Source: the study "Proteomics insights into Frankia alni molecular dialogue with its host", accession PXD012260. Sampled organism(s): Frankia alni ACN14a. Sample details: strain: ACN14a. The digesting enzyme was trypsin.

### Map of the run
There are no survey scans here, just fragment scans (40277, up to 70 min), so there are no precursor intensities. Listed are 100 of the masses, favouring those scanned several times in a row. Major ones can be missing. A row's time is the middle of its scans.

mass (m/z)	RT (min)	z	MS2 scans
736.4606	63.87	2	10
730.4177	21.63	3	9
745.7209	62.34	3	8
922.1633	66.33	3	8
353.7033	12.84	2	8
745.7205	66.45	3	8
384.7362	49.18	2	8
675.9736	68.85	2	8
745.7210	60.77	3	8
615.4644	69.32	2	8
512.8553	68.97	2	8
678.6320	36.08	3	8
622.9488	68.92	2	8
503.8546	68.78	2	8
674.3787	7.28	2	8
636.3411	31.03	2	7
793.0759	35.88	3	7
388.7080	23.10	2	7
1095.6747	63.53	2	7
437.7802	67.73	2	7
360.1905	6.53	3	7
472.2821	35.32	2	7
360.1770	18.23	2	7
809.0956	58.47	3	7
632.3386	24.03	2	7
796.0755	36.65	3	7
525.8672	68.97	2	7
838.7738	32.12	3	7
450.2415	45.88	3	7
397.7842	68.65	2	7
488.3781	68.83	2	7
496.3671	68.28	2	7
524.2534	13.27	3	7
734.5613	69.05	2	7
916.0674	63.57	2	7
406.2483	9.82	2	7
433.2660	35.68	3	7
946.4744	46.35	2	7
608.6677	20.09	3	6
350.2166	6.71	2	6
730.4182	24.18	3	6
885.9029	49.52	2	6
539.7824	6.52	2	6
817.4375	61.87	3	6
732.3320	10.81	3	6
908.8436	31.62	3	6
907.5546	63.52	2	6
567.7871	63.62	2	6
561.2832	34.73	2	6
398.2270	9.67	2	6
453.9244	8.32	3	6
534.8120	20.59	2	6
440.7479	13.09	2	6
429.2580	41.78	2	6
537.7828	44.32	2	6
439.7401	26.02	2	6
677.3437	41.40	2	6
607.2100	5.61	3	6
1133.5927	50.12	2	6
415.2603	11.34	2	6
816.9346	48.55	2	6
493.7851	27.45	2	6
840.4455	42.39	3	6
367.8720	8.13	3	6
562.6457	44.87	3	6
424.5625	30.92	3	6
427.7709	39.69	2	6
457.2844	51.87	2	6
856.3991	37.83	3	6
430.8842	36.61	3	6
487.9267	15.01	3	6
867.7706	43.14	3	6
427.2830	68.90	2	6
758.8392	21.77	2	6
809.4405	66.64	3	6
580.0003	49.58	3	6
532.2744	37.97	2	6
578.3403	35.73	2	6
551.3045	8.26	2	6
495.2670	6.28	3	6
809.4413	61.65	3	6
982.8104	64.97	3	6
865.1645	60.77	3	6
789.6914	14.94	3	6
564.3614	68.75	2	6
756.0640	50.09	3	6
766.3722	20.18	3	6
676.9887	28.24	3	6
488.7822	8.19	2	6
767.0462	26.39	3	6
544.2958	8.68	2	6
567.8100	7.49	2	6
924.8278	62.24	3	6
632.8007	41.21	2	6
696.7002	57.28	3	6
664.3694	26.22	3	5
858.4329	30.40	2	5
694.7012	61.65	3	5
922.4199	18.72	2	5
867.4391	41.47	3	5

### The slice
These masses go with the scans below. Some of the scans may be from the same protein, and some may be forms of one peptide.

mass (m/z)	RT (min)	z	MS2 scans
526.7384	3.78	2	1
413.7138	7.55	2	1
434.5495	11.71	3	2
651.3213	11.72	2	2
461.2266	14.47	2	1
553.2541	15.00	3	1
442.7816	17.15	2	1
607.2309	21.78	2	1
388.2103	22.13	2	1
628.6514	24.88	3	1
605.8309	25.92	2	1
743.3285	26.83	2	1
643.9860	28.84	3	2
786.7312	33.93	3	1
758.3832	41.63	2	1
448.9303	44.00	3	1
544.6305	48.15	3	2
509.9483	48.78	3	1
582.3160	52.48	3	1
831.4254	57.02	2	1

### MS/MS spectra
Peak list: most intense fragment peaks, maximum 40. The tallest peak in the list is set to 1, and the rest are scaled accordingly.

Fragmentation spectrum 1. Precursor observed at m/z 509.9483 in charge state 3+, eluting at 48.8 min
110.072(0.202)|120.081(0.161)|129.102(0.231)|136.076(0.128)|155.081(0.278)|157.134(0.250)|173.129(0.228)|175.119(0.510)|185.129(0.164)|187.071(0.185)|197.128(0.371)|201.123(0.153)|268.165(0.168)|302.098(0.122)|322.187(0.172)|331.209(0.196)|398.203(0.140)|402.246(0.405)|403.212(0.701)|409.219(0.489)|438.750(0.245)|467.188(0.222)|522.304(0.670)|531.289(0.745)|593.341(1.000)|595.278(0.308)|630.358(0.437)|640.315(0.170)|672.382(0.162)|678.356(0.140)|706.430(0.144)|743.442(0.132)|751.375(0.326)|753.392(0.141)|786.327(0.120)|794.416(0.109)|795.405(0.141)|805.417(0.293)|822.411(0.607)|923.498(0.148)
Peak annotations: 110.072 is immonium H, 120.081 is immonium F, 157.134 is a2+, 173.129 is int(SI-CO), 175.119 is y1+, 185.129 is b2+, 187.071 is int(DA), 201.123 is int(SI), 322.187 is b3+, 409.219 is y3+, 522.304 is y4+, 593.341 is y5+, 706.430 is y6+, 751.375 is b8+, 794.416 is a9+, 822.411 is b9+
Rank 1: LAHGGSIDALALSFR
Confidence in the match: 0.99
Likely co-fragmented peptide: AQDDAVGELVEAGVR/3 at m/z 510.26, with 331.209 is y3+, 402.246 is y4+, 531.289 is y5+, 630.358 is y6+, 743.442 is y7+, 786.327 is b8+

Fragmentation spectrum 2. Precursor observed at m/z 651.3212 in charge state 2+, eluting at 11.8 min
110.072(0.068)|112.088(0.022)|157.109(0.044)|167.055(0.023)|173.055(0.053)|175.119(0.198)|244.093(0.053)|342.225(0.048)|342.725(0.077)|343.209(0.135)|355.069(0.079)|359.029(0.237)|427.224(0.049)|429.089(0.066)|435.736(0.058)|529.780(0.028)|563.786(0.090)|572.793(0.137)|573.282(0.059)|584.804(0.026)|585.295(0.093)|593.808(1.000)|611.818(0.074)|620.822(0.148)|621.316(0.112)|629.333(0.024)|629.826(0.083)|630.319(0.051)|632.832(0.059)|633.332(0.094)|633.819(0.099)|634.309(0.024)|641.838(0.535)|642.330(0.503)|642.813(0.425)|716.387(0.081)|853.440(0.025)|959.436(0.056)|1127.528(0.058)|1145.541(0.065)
Peak annotations: 110.072 is immonium H, 112.088 is immonium R-NH3, 157.109 is y1-H2O+, 173.055 is b2+, 175.119 is y1+, 244.093 is b3+, 343.209 is y3+, 427.224 is y7-NH3++, 435.736 is y7++, 529.780 is y9++, 584.804 is y11-H2O++, 585.295 is y11-NH3++, 593.808 is y11++, 642.813 is parent-NH3++, 716.387 is y6-NH3+, 853.440 is y7-NH3+, 959.436 is b9+, 1127.528 is b11+
Rank 1: DGASTHSFRPAR
Confidence in the match: 0.99

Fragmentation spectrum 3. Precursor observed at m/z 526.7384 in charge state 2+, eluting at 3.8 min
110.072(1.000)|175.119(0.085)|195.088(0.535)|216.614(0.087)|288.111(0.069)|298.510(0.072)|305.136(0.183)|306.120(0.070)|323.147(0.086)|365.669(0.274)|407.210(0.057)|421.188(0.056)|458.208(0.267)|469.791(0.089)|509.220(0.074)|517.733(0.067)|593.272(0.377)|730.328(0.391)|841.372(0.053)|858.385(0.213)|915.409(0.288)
Peak annotations: 110.072 is immonium H, 175.119 is y1+, 195.088 is b2+, 305.136 is b3-H2O+, 306.120 is b3-NH3+, 323.147 is b3+, 365.669 is y6++, 407.210 is y3+, 421.188 is y7-NH3++, 458.208 is y8++, 517.733 is parent-H2O++, 593.272 is y5+, 730.328 is y6+, 841.372 is y7-NH3+, 858.385 is y7+, 915.409 is y8+
Rank 1: HGQHGEMTR
Confidence in the match: 0.99

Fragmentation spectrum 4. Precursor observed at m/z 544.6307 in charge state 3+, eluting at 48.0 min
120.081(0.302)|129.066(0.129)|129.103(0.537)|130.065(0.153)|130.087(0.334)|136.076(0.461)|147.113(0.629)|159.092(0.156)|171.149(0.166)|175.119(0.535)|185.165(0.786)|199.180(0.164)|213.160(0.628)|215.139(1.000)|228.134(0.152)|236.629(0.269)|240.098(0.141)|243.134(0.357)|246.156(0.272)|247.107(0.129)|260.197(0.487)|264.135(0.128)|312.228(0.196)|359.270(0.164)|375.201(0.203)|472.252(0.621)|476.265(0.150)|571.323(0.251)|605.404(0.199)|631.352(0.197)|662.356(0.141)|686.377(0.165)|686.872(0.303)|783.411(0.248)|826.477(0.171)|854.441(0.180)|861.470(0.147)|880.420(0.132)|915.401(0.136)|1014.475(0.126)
Peak annotations: 120.081 is immonium F, 129.103 is y1-H2O+, 130.087 is y1-NH3+, 136.076 is immonium Y, 147.113 is y1+, 215.139 is a2+, 243.134 is b2+, 260.197 is y2+, 312.228 is int(VVL), 359.270 is y3+, 605.404 is y5+, 631.352 is y10++, 686.377 is y11-H2O++, 686.872 is y11-NH3++
Rank 1: LEQYENHLFVVLK
Confidence in the match: 0.99

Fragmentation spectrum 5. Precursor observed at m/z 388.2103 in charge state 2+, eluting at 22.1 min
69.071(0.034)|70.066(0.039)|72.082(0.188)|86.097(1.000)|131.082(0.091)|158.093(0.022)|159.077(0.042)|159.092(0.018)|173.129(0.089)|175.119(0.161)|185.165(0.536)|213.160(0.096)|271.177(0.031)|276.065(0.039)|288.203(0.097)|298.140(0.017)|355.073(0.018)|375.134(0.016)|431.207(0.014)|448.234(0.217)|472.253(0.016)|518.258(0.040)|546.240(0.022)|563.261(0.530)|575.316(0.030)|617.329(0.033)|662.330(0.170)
Peak annotations: 72.082 is immonium V, 86.097 is immonium L/I, 158.093 is y1-NH3+, 175.119 is y1+, 185.165 is a2+, 213.160 is b2+, 431.207 is y4-NH3+, 448.234 is y4+, 546.240 is y5-NH3+, 563.261 is y5+, 662.330 is y6+
Rank 1: LVDAAMR
Confidence in the match: 0.98

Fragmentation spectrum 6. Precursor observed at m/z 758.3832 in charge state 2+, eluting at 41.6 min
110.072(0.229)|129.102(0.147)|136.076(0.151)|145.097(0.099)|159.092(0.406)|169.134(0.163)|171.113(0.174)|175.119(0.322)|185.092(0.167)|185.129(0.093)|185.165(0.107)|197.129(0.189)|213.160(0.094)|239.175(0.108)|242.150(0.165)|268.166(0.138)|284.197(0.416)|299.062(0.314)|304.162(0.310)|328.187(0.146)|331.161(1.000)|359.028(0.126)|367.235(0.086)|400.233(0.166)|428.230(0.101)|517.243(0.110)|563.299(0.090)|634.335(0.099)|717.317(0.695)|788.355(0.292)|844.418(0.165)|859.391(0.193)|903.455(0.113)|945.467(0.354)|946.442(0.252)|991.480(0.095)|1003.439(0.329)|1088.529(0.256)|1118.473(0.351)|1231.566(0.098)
Peak annotations: 171.113 is b2+, 175.119 is y1+, 284.197 is b3+, 304.162 is y2+, 717.317 is y7+, 788.355 is y8+, 859.391 is y9+, 1003.439 is y11+, 1118.473 is y12+, 1231.566 is y13+
Rank 1: LGLLDGSAAPSGGDER via the M+1 peak
Confidence in the match: 0.90

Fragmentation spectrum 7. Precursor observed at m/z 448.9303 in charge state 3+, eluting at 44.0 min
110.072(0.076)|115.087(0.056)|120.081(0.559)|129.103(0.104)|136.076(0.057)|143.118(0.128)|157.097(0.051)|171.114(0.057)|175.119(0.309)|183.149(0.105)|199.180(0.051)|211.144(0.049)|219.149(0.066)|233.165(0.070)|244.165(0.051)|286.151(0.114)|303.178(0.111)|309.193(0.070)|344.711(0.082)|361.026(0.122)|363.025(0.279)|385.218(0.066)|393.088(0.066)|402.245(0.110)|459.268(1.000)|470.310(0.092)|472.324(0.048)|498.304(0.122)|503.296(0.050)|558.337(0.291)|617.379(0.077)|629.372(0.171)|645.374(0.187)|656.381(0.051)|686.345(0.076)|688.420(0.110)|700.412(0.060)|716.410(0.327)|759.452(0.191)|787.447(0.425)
Peak annotations: 120.081 is immonium F, 129.103 is int(VG-CO), 143.118 is int(AV-CO), 157.097 is int(VG), 171.114 is int(AV), 175.119 is y1+, 286.151 is y2-NH3+, 303.178 is y2+, 385.218 is b3+, 402.245 is y3+, 459.268 is y4+, 470.310 is a4+, 498.304 is b4+, 558.337 is y5+, 617.379 is a5+, 629.372 is y6+, 645.374 is b5+, 688.420 is a6+, 700.412 is y7+, 716.410 is b6+, 759.452 is a7+, 787.447 is b7+
Rank 1: IRDLFAAVGVQR
Confidence in the match: 0.99

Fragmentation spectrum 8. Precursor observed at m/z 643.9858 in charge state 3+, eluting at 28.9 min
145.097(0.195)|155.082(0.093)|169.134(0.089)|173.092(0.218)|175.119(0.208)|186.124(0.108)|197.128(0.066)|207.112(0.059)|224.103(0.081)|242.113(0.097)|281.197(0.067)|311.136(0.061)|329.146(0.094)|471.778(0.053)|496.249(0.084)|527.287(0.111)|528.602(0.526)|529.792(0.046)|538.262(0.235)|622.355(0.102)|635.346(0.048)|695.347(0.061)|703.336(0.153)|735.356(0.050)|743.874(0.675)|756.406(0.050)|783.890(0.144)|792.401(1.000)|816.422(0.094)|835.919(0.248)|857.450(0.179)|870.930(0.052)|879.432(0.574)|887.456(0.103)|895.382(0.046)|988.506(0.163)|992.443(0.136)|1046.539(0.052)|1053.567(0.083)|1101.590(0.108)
Peak annotations: 145.097 is a2+, 155.082 is b2-H2O+, 173.092 is b2+, 175.119 is y1+, 242.113 is b3-H2O+, 329.146 is b4-H2O+, 538.262 is y4+, 695.347 is y12++, 735.356 is y13-NH3++, 743.874 is y13++, 783.890 is y14-NH3++, 792.401 is y14++, 835.919 is y15++, 879.432 is y16++, 895.382 is y8+, 992.443 is y9+
Rank 1: ATSSPPQRLPGNADSFER
Confidence in the match: 0.99

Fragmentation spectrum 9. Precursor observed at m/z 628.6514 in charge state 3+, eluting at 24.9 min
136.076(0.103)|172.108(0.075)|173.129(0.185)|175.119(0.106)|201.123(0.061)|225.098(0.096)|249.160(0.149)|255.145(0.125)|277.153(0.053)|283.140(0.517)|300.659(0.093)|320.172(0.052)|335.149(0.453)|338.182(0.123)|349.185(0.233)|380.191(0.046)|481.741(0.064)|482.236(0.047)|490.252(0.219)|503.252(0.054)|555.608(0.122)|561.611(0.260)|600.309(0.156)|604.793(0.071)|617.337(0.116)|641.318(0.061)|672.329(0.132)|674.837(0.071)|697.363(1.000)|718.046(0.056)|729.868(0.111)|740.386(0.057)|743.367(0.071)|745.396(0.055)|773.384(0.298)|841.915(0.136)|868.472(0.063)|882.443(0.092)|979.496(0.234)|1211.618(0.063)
Peak annotations: 173.129 is a2+, 175.119 is y1+, 201.123 is b2+, 320.172 is b3-H2O+, 335.149 is y2+, 338.182 is b3+, 561.611 is y14+++, 604.793 is y10++, 729.868 is y12++, 773.384 is y13++, 841.915 is y14++, 882.443 is y15-H2O++
Rank 1: TVHSLHTIFSRPGDC(+57.02)R via the M+1 peak
Confidence in the match: 0.90

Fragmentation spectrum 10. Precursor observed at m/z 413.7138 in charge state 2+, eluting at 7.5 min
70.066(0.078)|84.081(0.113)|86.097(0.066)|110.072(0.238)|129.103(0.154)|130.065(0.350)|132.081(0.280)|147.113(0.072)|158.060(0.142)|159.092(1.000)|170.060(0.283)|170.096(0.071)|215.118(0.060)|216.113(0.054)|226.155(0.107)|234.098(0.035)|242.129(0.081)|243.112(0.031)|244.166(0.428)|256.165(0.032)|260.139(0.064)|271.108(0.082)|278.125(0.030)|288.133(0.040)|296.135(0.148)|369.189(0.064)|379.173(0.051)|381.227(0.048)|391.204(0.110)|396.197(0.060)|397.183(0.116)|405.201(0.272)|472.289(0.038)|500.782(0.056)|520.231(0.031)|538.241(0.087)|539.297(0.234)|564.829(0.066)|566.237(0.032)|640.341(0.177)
Peak annotations: 70.066 is immonium P, 84.081 is immonium K-NH3, 110.072 is immonium H, 129.103 is y1-H2O+, 147.113 is y1+, 159.092 is immonium W, 226.155 is y2-H2O+, 244.166 is y2+, 260.139 is a2+, 278.125 is int(GTH-H2O), 288.133 is b2+, 296.135 is int(GTH), 381.227 is y3+, 397.183 is int(TGTH), 405.201 is parent-NH3++, 539.297 is y5+, 640.341 is y6+
Rank 1: WTGTHPK
Confidence in the match: 0.99

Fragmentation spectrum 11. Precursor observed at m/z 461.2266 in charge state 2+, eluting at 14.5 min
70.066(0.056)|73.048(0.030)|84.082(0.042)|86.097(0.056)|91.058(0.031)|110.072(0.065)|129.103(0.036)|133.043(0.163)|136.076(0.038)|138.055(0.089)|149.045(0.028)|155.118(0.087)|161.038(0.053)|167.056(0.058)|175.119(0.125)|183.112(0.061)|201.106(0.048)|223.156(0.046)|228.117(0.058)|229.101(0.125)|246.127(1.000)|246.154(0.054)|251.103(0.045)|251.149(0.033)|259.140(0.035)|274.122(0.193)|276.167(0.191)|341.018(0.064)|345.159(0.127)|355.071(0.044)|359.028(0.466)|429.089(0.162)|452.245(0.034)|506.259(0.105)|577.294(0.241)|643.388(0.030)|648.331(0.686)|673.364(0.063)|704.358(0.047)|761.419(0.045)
Peak annotations: 86.097 is immonium L/I, 133.043 is a1+, 175.119 is y1+, 246.127 is a2+, 259.140 is y2-NH3+, 274.122 is b2+, 276.167 is y2+, 345.159 is b3+, 506.259 is y4+, 577.294 is y5+, 648.331 is y6+, 761.419 is y7+
Rank 1: C(+57.02)LAATETR
Confidence in the match: 0.99

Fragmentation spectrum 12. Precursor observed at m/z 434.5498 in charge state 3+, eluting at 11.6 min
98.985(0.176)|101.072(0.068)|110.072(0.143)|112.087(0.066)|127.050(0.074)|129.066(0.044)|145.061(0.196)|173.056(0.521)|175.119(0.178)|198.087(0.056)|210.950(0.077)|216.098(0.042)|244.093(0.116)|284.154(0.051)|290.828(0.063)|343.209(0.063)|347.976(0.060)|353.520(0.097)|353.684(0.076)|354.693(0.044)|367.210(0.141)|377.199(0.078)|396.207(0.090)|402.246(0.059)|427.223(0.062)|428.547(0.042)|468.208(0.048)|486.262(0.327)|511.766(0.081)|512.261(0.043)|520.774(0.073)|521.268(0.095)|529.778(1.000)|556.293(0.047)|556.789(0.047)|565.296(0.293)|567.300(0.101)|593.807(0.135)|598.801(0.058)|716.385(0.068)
The same neutral mass as scan 2, in a different charge state and at about the same time. Shared peaks include scan 2's b2+, b3+, y1+, y3+, y9++ and y11++.
Peak annotations: 101.072 is int(GA-CO), 110.072 is immonium H, 112.087 is immonium R-NH3, 129.066 is int(GA), 145.061 is a2+, 173.056 is b2+, 175.119 is y1+, 216.098 is a3+, 244.093 is b3+, 343.209 is y3+, 353.520 is y9+++, 367.210 is y6++, 377.199 is y10+++, 396.207 is y11+++, 427.223 is y7-NH3++, 428.547 is parent-H2O+++, 486.262 is y8++, 520.774 is y9-H2O++, 521.268 is y9-NH3++, 529.778 is y9++, 556.293 is y10-H2O++, 556.789 is y10-NH3++, 565.296 is y10++, 593.807 is y11++, 716.385 is y6-NH3+
Rank 1: DGASTHSFRPAR
Confidence in the match: 0.99

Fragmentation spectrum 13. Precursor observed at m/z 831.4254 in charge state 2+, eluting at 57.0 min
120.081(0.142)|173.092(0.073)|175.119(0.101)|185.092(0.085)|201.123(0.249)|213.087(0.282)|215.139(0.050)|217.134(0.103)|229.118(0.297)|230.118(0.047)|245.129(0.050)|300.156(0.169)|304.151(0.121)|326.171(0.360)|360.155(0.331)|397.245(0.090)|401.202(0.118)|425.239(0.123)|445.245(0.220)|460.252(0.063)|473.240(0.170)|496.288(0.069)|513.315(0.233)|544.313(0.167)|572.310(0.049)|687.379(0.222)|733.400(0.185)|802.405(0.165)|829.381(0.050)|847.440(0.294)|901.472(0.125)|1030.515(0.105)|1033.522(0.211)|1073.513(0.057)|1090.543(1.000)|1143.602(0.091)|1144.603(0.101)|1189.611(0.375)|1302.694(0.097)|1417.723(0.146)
Peak annotations: 120.081 is immonium F, 175.119 is y1+, 185.092 is int(PD-CO), 201.123 is int(DL-CO), 213.087 is int(PD), 217.134 is a2+, 229.118 is int(DL), 245.129 is b2+, 326.171 is int(PDL), 360.155 is b3+, 425.239 is int(PDLV), 445.245 is a4+, 473.240 is b4+, 496.288 is y5-NH3+, 513.315 is y5+, 544.313 is a5+, 572.310 is b5+, 733.400 is y7+, 847.440 is y8+, 1033.522 is y9+, 1073.513 is y10-NH3+, 1090.543 is y10+, 1189.611 is y11+, 1302.694 is y12+, 1417.723 is y13+
Rank 1: FPDLVGWNGYPAGLR
Confidence in the match: 0.99

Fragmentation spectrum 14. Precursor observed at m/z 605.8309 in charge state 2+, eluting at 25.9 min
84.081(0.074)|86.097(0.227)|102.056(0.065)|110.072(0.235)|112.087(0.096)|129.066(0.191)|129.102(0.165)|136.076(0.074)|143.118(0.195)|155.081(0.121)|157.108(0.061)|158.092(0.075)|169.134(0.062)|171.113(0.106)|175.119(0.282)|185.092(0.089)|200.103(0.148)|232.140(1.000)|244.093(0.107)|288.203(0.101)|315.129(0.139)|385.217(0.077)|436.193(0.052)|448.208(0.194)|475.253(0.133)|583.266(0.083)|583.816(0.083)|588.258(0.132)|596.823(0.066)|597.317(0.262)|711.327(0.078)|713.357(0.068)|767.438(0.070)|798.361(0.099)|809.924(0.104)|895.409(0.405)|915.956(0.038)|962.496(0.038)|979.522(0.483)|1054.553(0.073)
Peak annotations: 86.097 is immonium L/I, 102.056 is immonium E, 112.087 is immonium R-NH3, 157.108 is y1-H2O+, 158.092 is y1-NH3+, 175.119 is y1+, 232.140 is y2+, 385.217 is b3+, 596.823 is parent-H2O++, 597.317 is parent-NH3++, 713.357 is y7+, 767.438 is b7+, 962.496 is b9-NH3+, 979.522 is b9+, 1054.553 is y10+
Rank 1: RVELPATPDGR
Confidence in the match: 0.99

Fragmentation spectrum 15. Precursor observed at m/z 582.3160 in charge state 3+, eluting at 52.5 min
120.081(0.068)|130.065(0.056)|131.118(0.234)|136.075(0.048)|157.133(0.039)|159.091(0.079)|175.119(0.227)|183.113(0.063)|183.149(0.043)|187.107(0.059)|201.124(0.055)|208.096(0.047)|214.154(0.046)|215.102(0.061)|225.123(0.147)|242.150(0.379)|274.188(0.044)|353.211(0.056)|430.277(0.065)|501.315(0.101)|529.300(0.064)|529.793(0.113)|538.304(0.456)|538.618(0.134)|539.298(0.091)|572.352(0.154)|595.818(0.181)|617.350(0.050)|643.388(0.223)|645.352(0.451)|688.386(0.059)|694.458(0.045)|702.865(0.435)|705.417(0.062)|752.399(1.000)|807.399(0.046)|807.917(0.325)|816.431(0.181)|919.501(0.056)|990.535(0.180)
Peak annotations: 120.081 is immonium F, 175.119 is y1+, 187.107 is int(VD-CO), 214.154 is a2+, 215.102 is int(VD), 225.123 is b2-NH3+, 242.150 is b2+, 353.211 is y6++, 529.300 is y9-H2O++, 529.793 is y9-NH3++, 538.304 is y9++, 595.818 is y10++, 617.350 is y5-NH3+, 645.352 is y11++, 688.386 is y6-NH3+, 702.865 is y12++, 705.417 is y6+, 752.399 is y13++, 807.917 is y14-NH3++, 816.431 is y14++
Rank 1: IQVDVDQIEAGVFRR
Confidence in the match: 0.99
Likely co-fragmented peptide: VTGPHLISNALAAAALAR/3 at m/z 582.67, with 201.124 is b2+, 430.277 is y4+, 501.315 is y5+, 572.352 is y6+, 643.388 is y7+, 919.501 is b9+, 990.535 is b10+

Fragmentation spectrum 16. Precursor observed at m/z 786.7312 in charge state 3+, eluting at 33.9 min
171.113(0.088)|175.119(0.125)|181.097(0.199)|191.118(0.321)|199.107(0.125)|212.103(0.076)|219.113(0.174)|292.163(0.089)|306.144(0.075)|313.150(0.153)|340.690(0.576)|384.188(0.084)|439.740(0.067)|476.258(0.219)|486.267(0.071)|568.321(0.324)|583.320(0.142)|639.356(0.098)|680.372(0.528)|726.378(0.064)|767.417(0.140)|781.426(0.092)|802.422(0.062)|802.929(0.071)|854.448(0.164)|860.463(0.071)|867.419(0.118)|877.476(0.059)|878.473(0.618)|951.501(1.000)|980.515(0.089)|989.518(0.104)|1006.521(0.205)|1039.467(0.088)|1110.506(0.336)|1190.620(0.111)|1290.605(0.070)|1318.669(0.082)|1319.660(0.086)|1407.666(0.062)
Peak annotations: 175.119 is y1+, 313.150 is int(PSGA), 384.188 is int(PSGAA), 476.258 is y11++, 568.321 is y6+, 639.356 is y7+, 767.417 is y9+, 854.448 is y10+, 951.501 is y11+, 1039.467 is b12+, 1110.506 is b13+, 1290.605 is b15-H2O+, 1407.666 is b16+
Rank 1: AGDPPSPSASTAAPTVPSGAAPAGPAR
Confidence in the match: 0.90

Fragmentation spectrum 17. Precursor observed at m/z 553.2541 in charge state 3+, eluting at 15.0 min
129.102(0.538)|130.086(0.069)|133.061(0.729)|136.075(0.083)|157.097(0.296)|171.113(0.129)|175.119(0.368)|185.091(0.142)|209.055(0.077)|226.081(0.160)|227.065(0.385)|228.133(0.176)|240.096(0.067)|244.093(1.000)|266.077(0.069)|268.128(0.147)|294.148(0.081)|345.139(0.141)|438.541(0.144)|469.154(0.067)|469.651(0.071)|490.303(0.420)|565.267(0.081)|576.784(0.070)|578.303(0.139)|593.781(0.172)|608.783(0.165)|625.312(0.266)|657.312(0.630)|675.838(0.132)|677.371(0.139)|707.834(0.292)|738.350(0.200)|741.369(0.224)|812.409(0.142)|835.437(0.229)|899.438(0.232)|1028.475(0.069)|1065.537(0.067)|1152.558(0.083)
Peak annotations: 136.075 is immonium Y, 157.097 is int(PS-CO), 175.119 is y1+, 185.091 is int(PS), 226.081 is b2-H2O+, 227.065 is b2-NH3+, 244.093 is b2+, 345.139 is b3+, 438.541 is y11+++, 565.267 is y9++, 576.784 is y10-CH4SO++, 578.303 is y4+, 608.783 is y10++, 625.312 is y11-CH4SO++, 657.312 is y11++, 675.838 is y12-CH4SO++, 677.371 is y5-CH4SO+, 707.834 is y12++, 741.369 is y5+, 812.409 is y6+, 835.437 is y7-CH4SO+, 899.438 is y7+, 1028.475 is y8+, 1152.558 is y10-CH4SO+
Rank 1: DQTPSTESAYQM(+15.99)KR
Confidence in the match: 0.99

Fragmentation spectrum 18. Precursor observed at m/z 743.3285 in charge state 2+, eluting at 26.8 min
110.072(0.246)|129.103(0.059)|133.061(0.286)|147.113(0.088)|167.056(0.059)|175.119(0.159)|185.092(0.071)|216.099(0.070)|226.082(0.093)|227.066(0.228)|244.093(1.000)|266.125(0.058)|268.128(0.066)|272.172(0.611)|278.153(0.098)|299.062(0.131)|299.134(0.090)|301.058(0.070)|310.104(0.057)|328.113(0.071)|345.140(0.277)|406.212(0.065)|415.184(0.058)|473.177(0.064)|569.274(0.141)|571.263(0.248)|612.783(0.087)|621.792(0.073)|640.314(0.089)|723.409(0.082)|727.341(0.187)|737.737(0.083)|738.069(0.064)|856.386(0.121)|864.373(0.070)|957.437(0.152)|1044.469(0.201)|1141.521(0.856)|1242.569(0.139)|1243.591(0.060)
Against scan 17, this peptide measures about 172.10 Da lighter. Recurring here: that scan's b2+ and b3+. Moved by the same mass: scan 17's y4+ to 406.212 (y3+ here), y5+ to 569.274 (y4+ here), y6+ to 640.314 (y5+ here), y7+ to 727.341 (y6+ here), y8+ to 856.386 (y7+ here).
Peak annotations: 129.103 is y1-H2O+, 147.113 is y1+, 185.092 is int(PS), 216.099 is a2+, 226.082 is b2-H2O+, 227.066 is b2-NH3+, 244.093 is b2+, 278.153 is y2+, 328.113 is b3-NH3+, 345.140 is b3+, 406.212 is y3+, 415.184 is int(PSTE), 569.274 is y4+, 571.263 is y10++, 612.783 is y11-H2O++, 621.792 is y11++, 640.314 is y5+, 727.341 is y6+, 856.386 is y7+, 957.437 is y8+, 1044.469 is y9+, 1141.521 is y10+, 1242.569 is y11+
Rank 1: DQTPSTESAYQMK
Confidence in the match: 0.99

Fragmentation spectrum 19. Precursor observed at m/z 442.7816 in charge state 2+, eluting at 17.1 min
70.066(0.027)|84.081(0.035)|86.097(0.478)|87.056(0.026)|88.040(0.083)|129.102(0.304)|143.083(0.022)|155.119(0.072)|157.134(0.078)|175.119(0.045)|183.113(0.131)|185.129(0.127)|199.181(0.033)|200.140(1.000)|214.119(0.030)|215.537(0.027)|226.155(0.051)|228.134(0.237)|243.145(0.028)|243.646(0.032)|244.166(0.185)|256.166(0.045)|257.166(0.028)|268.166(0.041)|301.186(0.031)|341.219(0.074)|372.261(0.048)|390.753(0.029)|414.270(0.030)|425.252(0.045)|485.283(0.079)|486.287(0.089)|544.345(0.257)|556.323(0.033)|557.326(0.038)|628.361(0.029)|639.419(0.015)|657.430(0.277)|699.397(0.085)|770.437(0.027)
Peak annotations: 70.066 is immonium P, 84.081 is immonium K-NH3, 86.097 is immonium L/I, 87.056 is a1+, 129.102 is y1-H2O+, 200.140 is a2+, 226.155 is y2-H2O+, 228.134 is b2+, 244.166 is y2+, 301.186 is int(TAK), 341.219 is b3+, 372.261 is y3+, 414.270 is int(LTAK), 544.345 is y5+, 639.419 is y6-H2O+, 657.430 is y6+
Rank 1: NLLTAKPK
Confidence in the match: 0.99

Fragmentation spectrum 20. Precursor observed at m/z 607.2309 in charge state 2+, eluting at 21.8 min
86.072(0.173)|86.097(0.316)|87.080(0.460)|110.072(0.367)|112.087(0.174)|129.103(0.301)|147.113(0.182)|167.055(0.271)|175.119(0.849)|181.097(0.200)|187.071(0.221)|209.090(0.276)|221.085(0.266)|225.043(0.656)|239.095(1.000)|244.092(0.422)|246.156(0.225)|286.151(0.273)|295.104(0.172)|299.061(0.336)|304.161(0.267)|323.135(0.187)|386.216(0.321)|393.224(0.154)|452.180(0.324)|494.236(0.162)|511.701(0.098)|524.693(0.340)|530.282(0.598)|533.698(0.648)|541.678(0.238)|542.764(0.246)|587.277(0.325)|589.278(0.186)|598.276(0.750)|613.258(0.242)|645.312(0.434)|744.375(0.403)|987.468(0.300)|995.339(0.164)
Peak annotations: none
Rank 1: no reliable match
A peptide near this m/z would explain some peaks: EPGGEVDHFAR/2 at m/z 607.28, with 175.119 is y1+, 246.156 is y2+, 393.224 is y3+, 530.282 is y4+, 645.312 is y5+, 744.375 is y6+, 987.468 is y9+

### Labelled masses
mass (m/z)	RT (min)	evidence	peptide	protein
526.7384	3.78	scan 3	HGQHGEMTR	corA
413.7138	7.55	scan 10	WTGTHPK	Secreted protein (Partial match) (Q0RHM4)
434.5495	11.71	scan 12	DGASTHSFRPAR	Secreted protein (Partial match) (Q0RHM4)
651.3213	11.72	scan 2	DGASTHSFRPAR	Secreted protein (Partial match) (Q0RHM4)
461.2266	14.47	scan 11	C(+57.02)LAATETR	Secreted protein (Partial match) (Q0RHM4)
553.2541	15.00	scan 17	DQTPSTESAYQM(+15.99)KR	corA
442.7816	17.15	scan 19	NLLTAKPK	Secreted protein (Partial match) (Q0RHM4)
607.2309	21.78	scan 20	unknown	-
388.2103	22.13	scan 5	LVDAAMR	corA
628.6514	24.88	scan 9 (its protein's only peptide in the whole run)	TVHSLHTIFSRPGDC(+57.02)R via the M+1 peak	Acyl-CoA thioesterase II (Q0RCA1) (rests on one peptide)
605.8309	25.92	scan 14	RVELPATPDGR	corA
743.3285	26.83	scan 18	DQTPSTESAYQMK	corA
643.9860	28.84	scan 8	ATSSPPQRLPGNADSFER	Secreted protein (Partial match) (Q0RHM4)
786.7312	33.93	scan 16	AGDPPSPSASTAAPTVPSGAAPAGPAR	Phosphatidylinositol phosphate synthase (Q0RNV5)
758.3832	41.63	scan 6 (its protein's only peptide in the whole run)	LGLLDGSAAPSGGDER via the M+1 peak	glnE (rests on one peptide)
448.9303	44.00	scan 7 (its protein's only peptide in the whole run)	IRDLFAAVGVQR	Hemerythrin-like domain-containing protein (Q0RKS3) (rests on one peptide)
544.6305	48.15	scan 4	LEQYENHLFVVLK	corA
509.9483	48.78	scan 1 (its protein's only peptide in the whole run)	LAHGGSIDALALSFR	Acyl-CoA thioesterase II (Q0RCA1) (rests on one peptide)
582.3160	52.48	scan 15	IQVDVDQIEAGVFRR	corA
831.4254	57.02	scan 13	FPDLVGWNGYPAGLR	Secreted protein (Partial match) (Q0RHM4)

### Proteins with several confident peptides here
- Scans 1 and 9: 2 peptides of Acyl-CoA thioesterase II (FRAAL6303, Q0RCA1). These scans cover residues 86-101 and 111-125 of its 296 residues.
- Scans 2, 8, 10, 11, 12, 13 and 19: 6 peptides of Secreted protein (Partial match) (FRAAL4360, Q0RHM4). These scans cover residues 68-85, 203-209, 215-226, 241-255, 278-285 and 307-314 of its 315 residues.
- Scans 3, 4, 5, 14, 15, 17 and 18: 7 peptides of Magnesium transport protein CorA (corA, Q0RSY6). These scans cover residues 51-61, 133-145, 181-189, 227-255 and 281-287 of its 390 residues.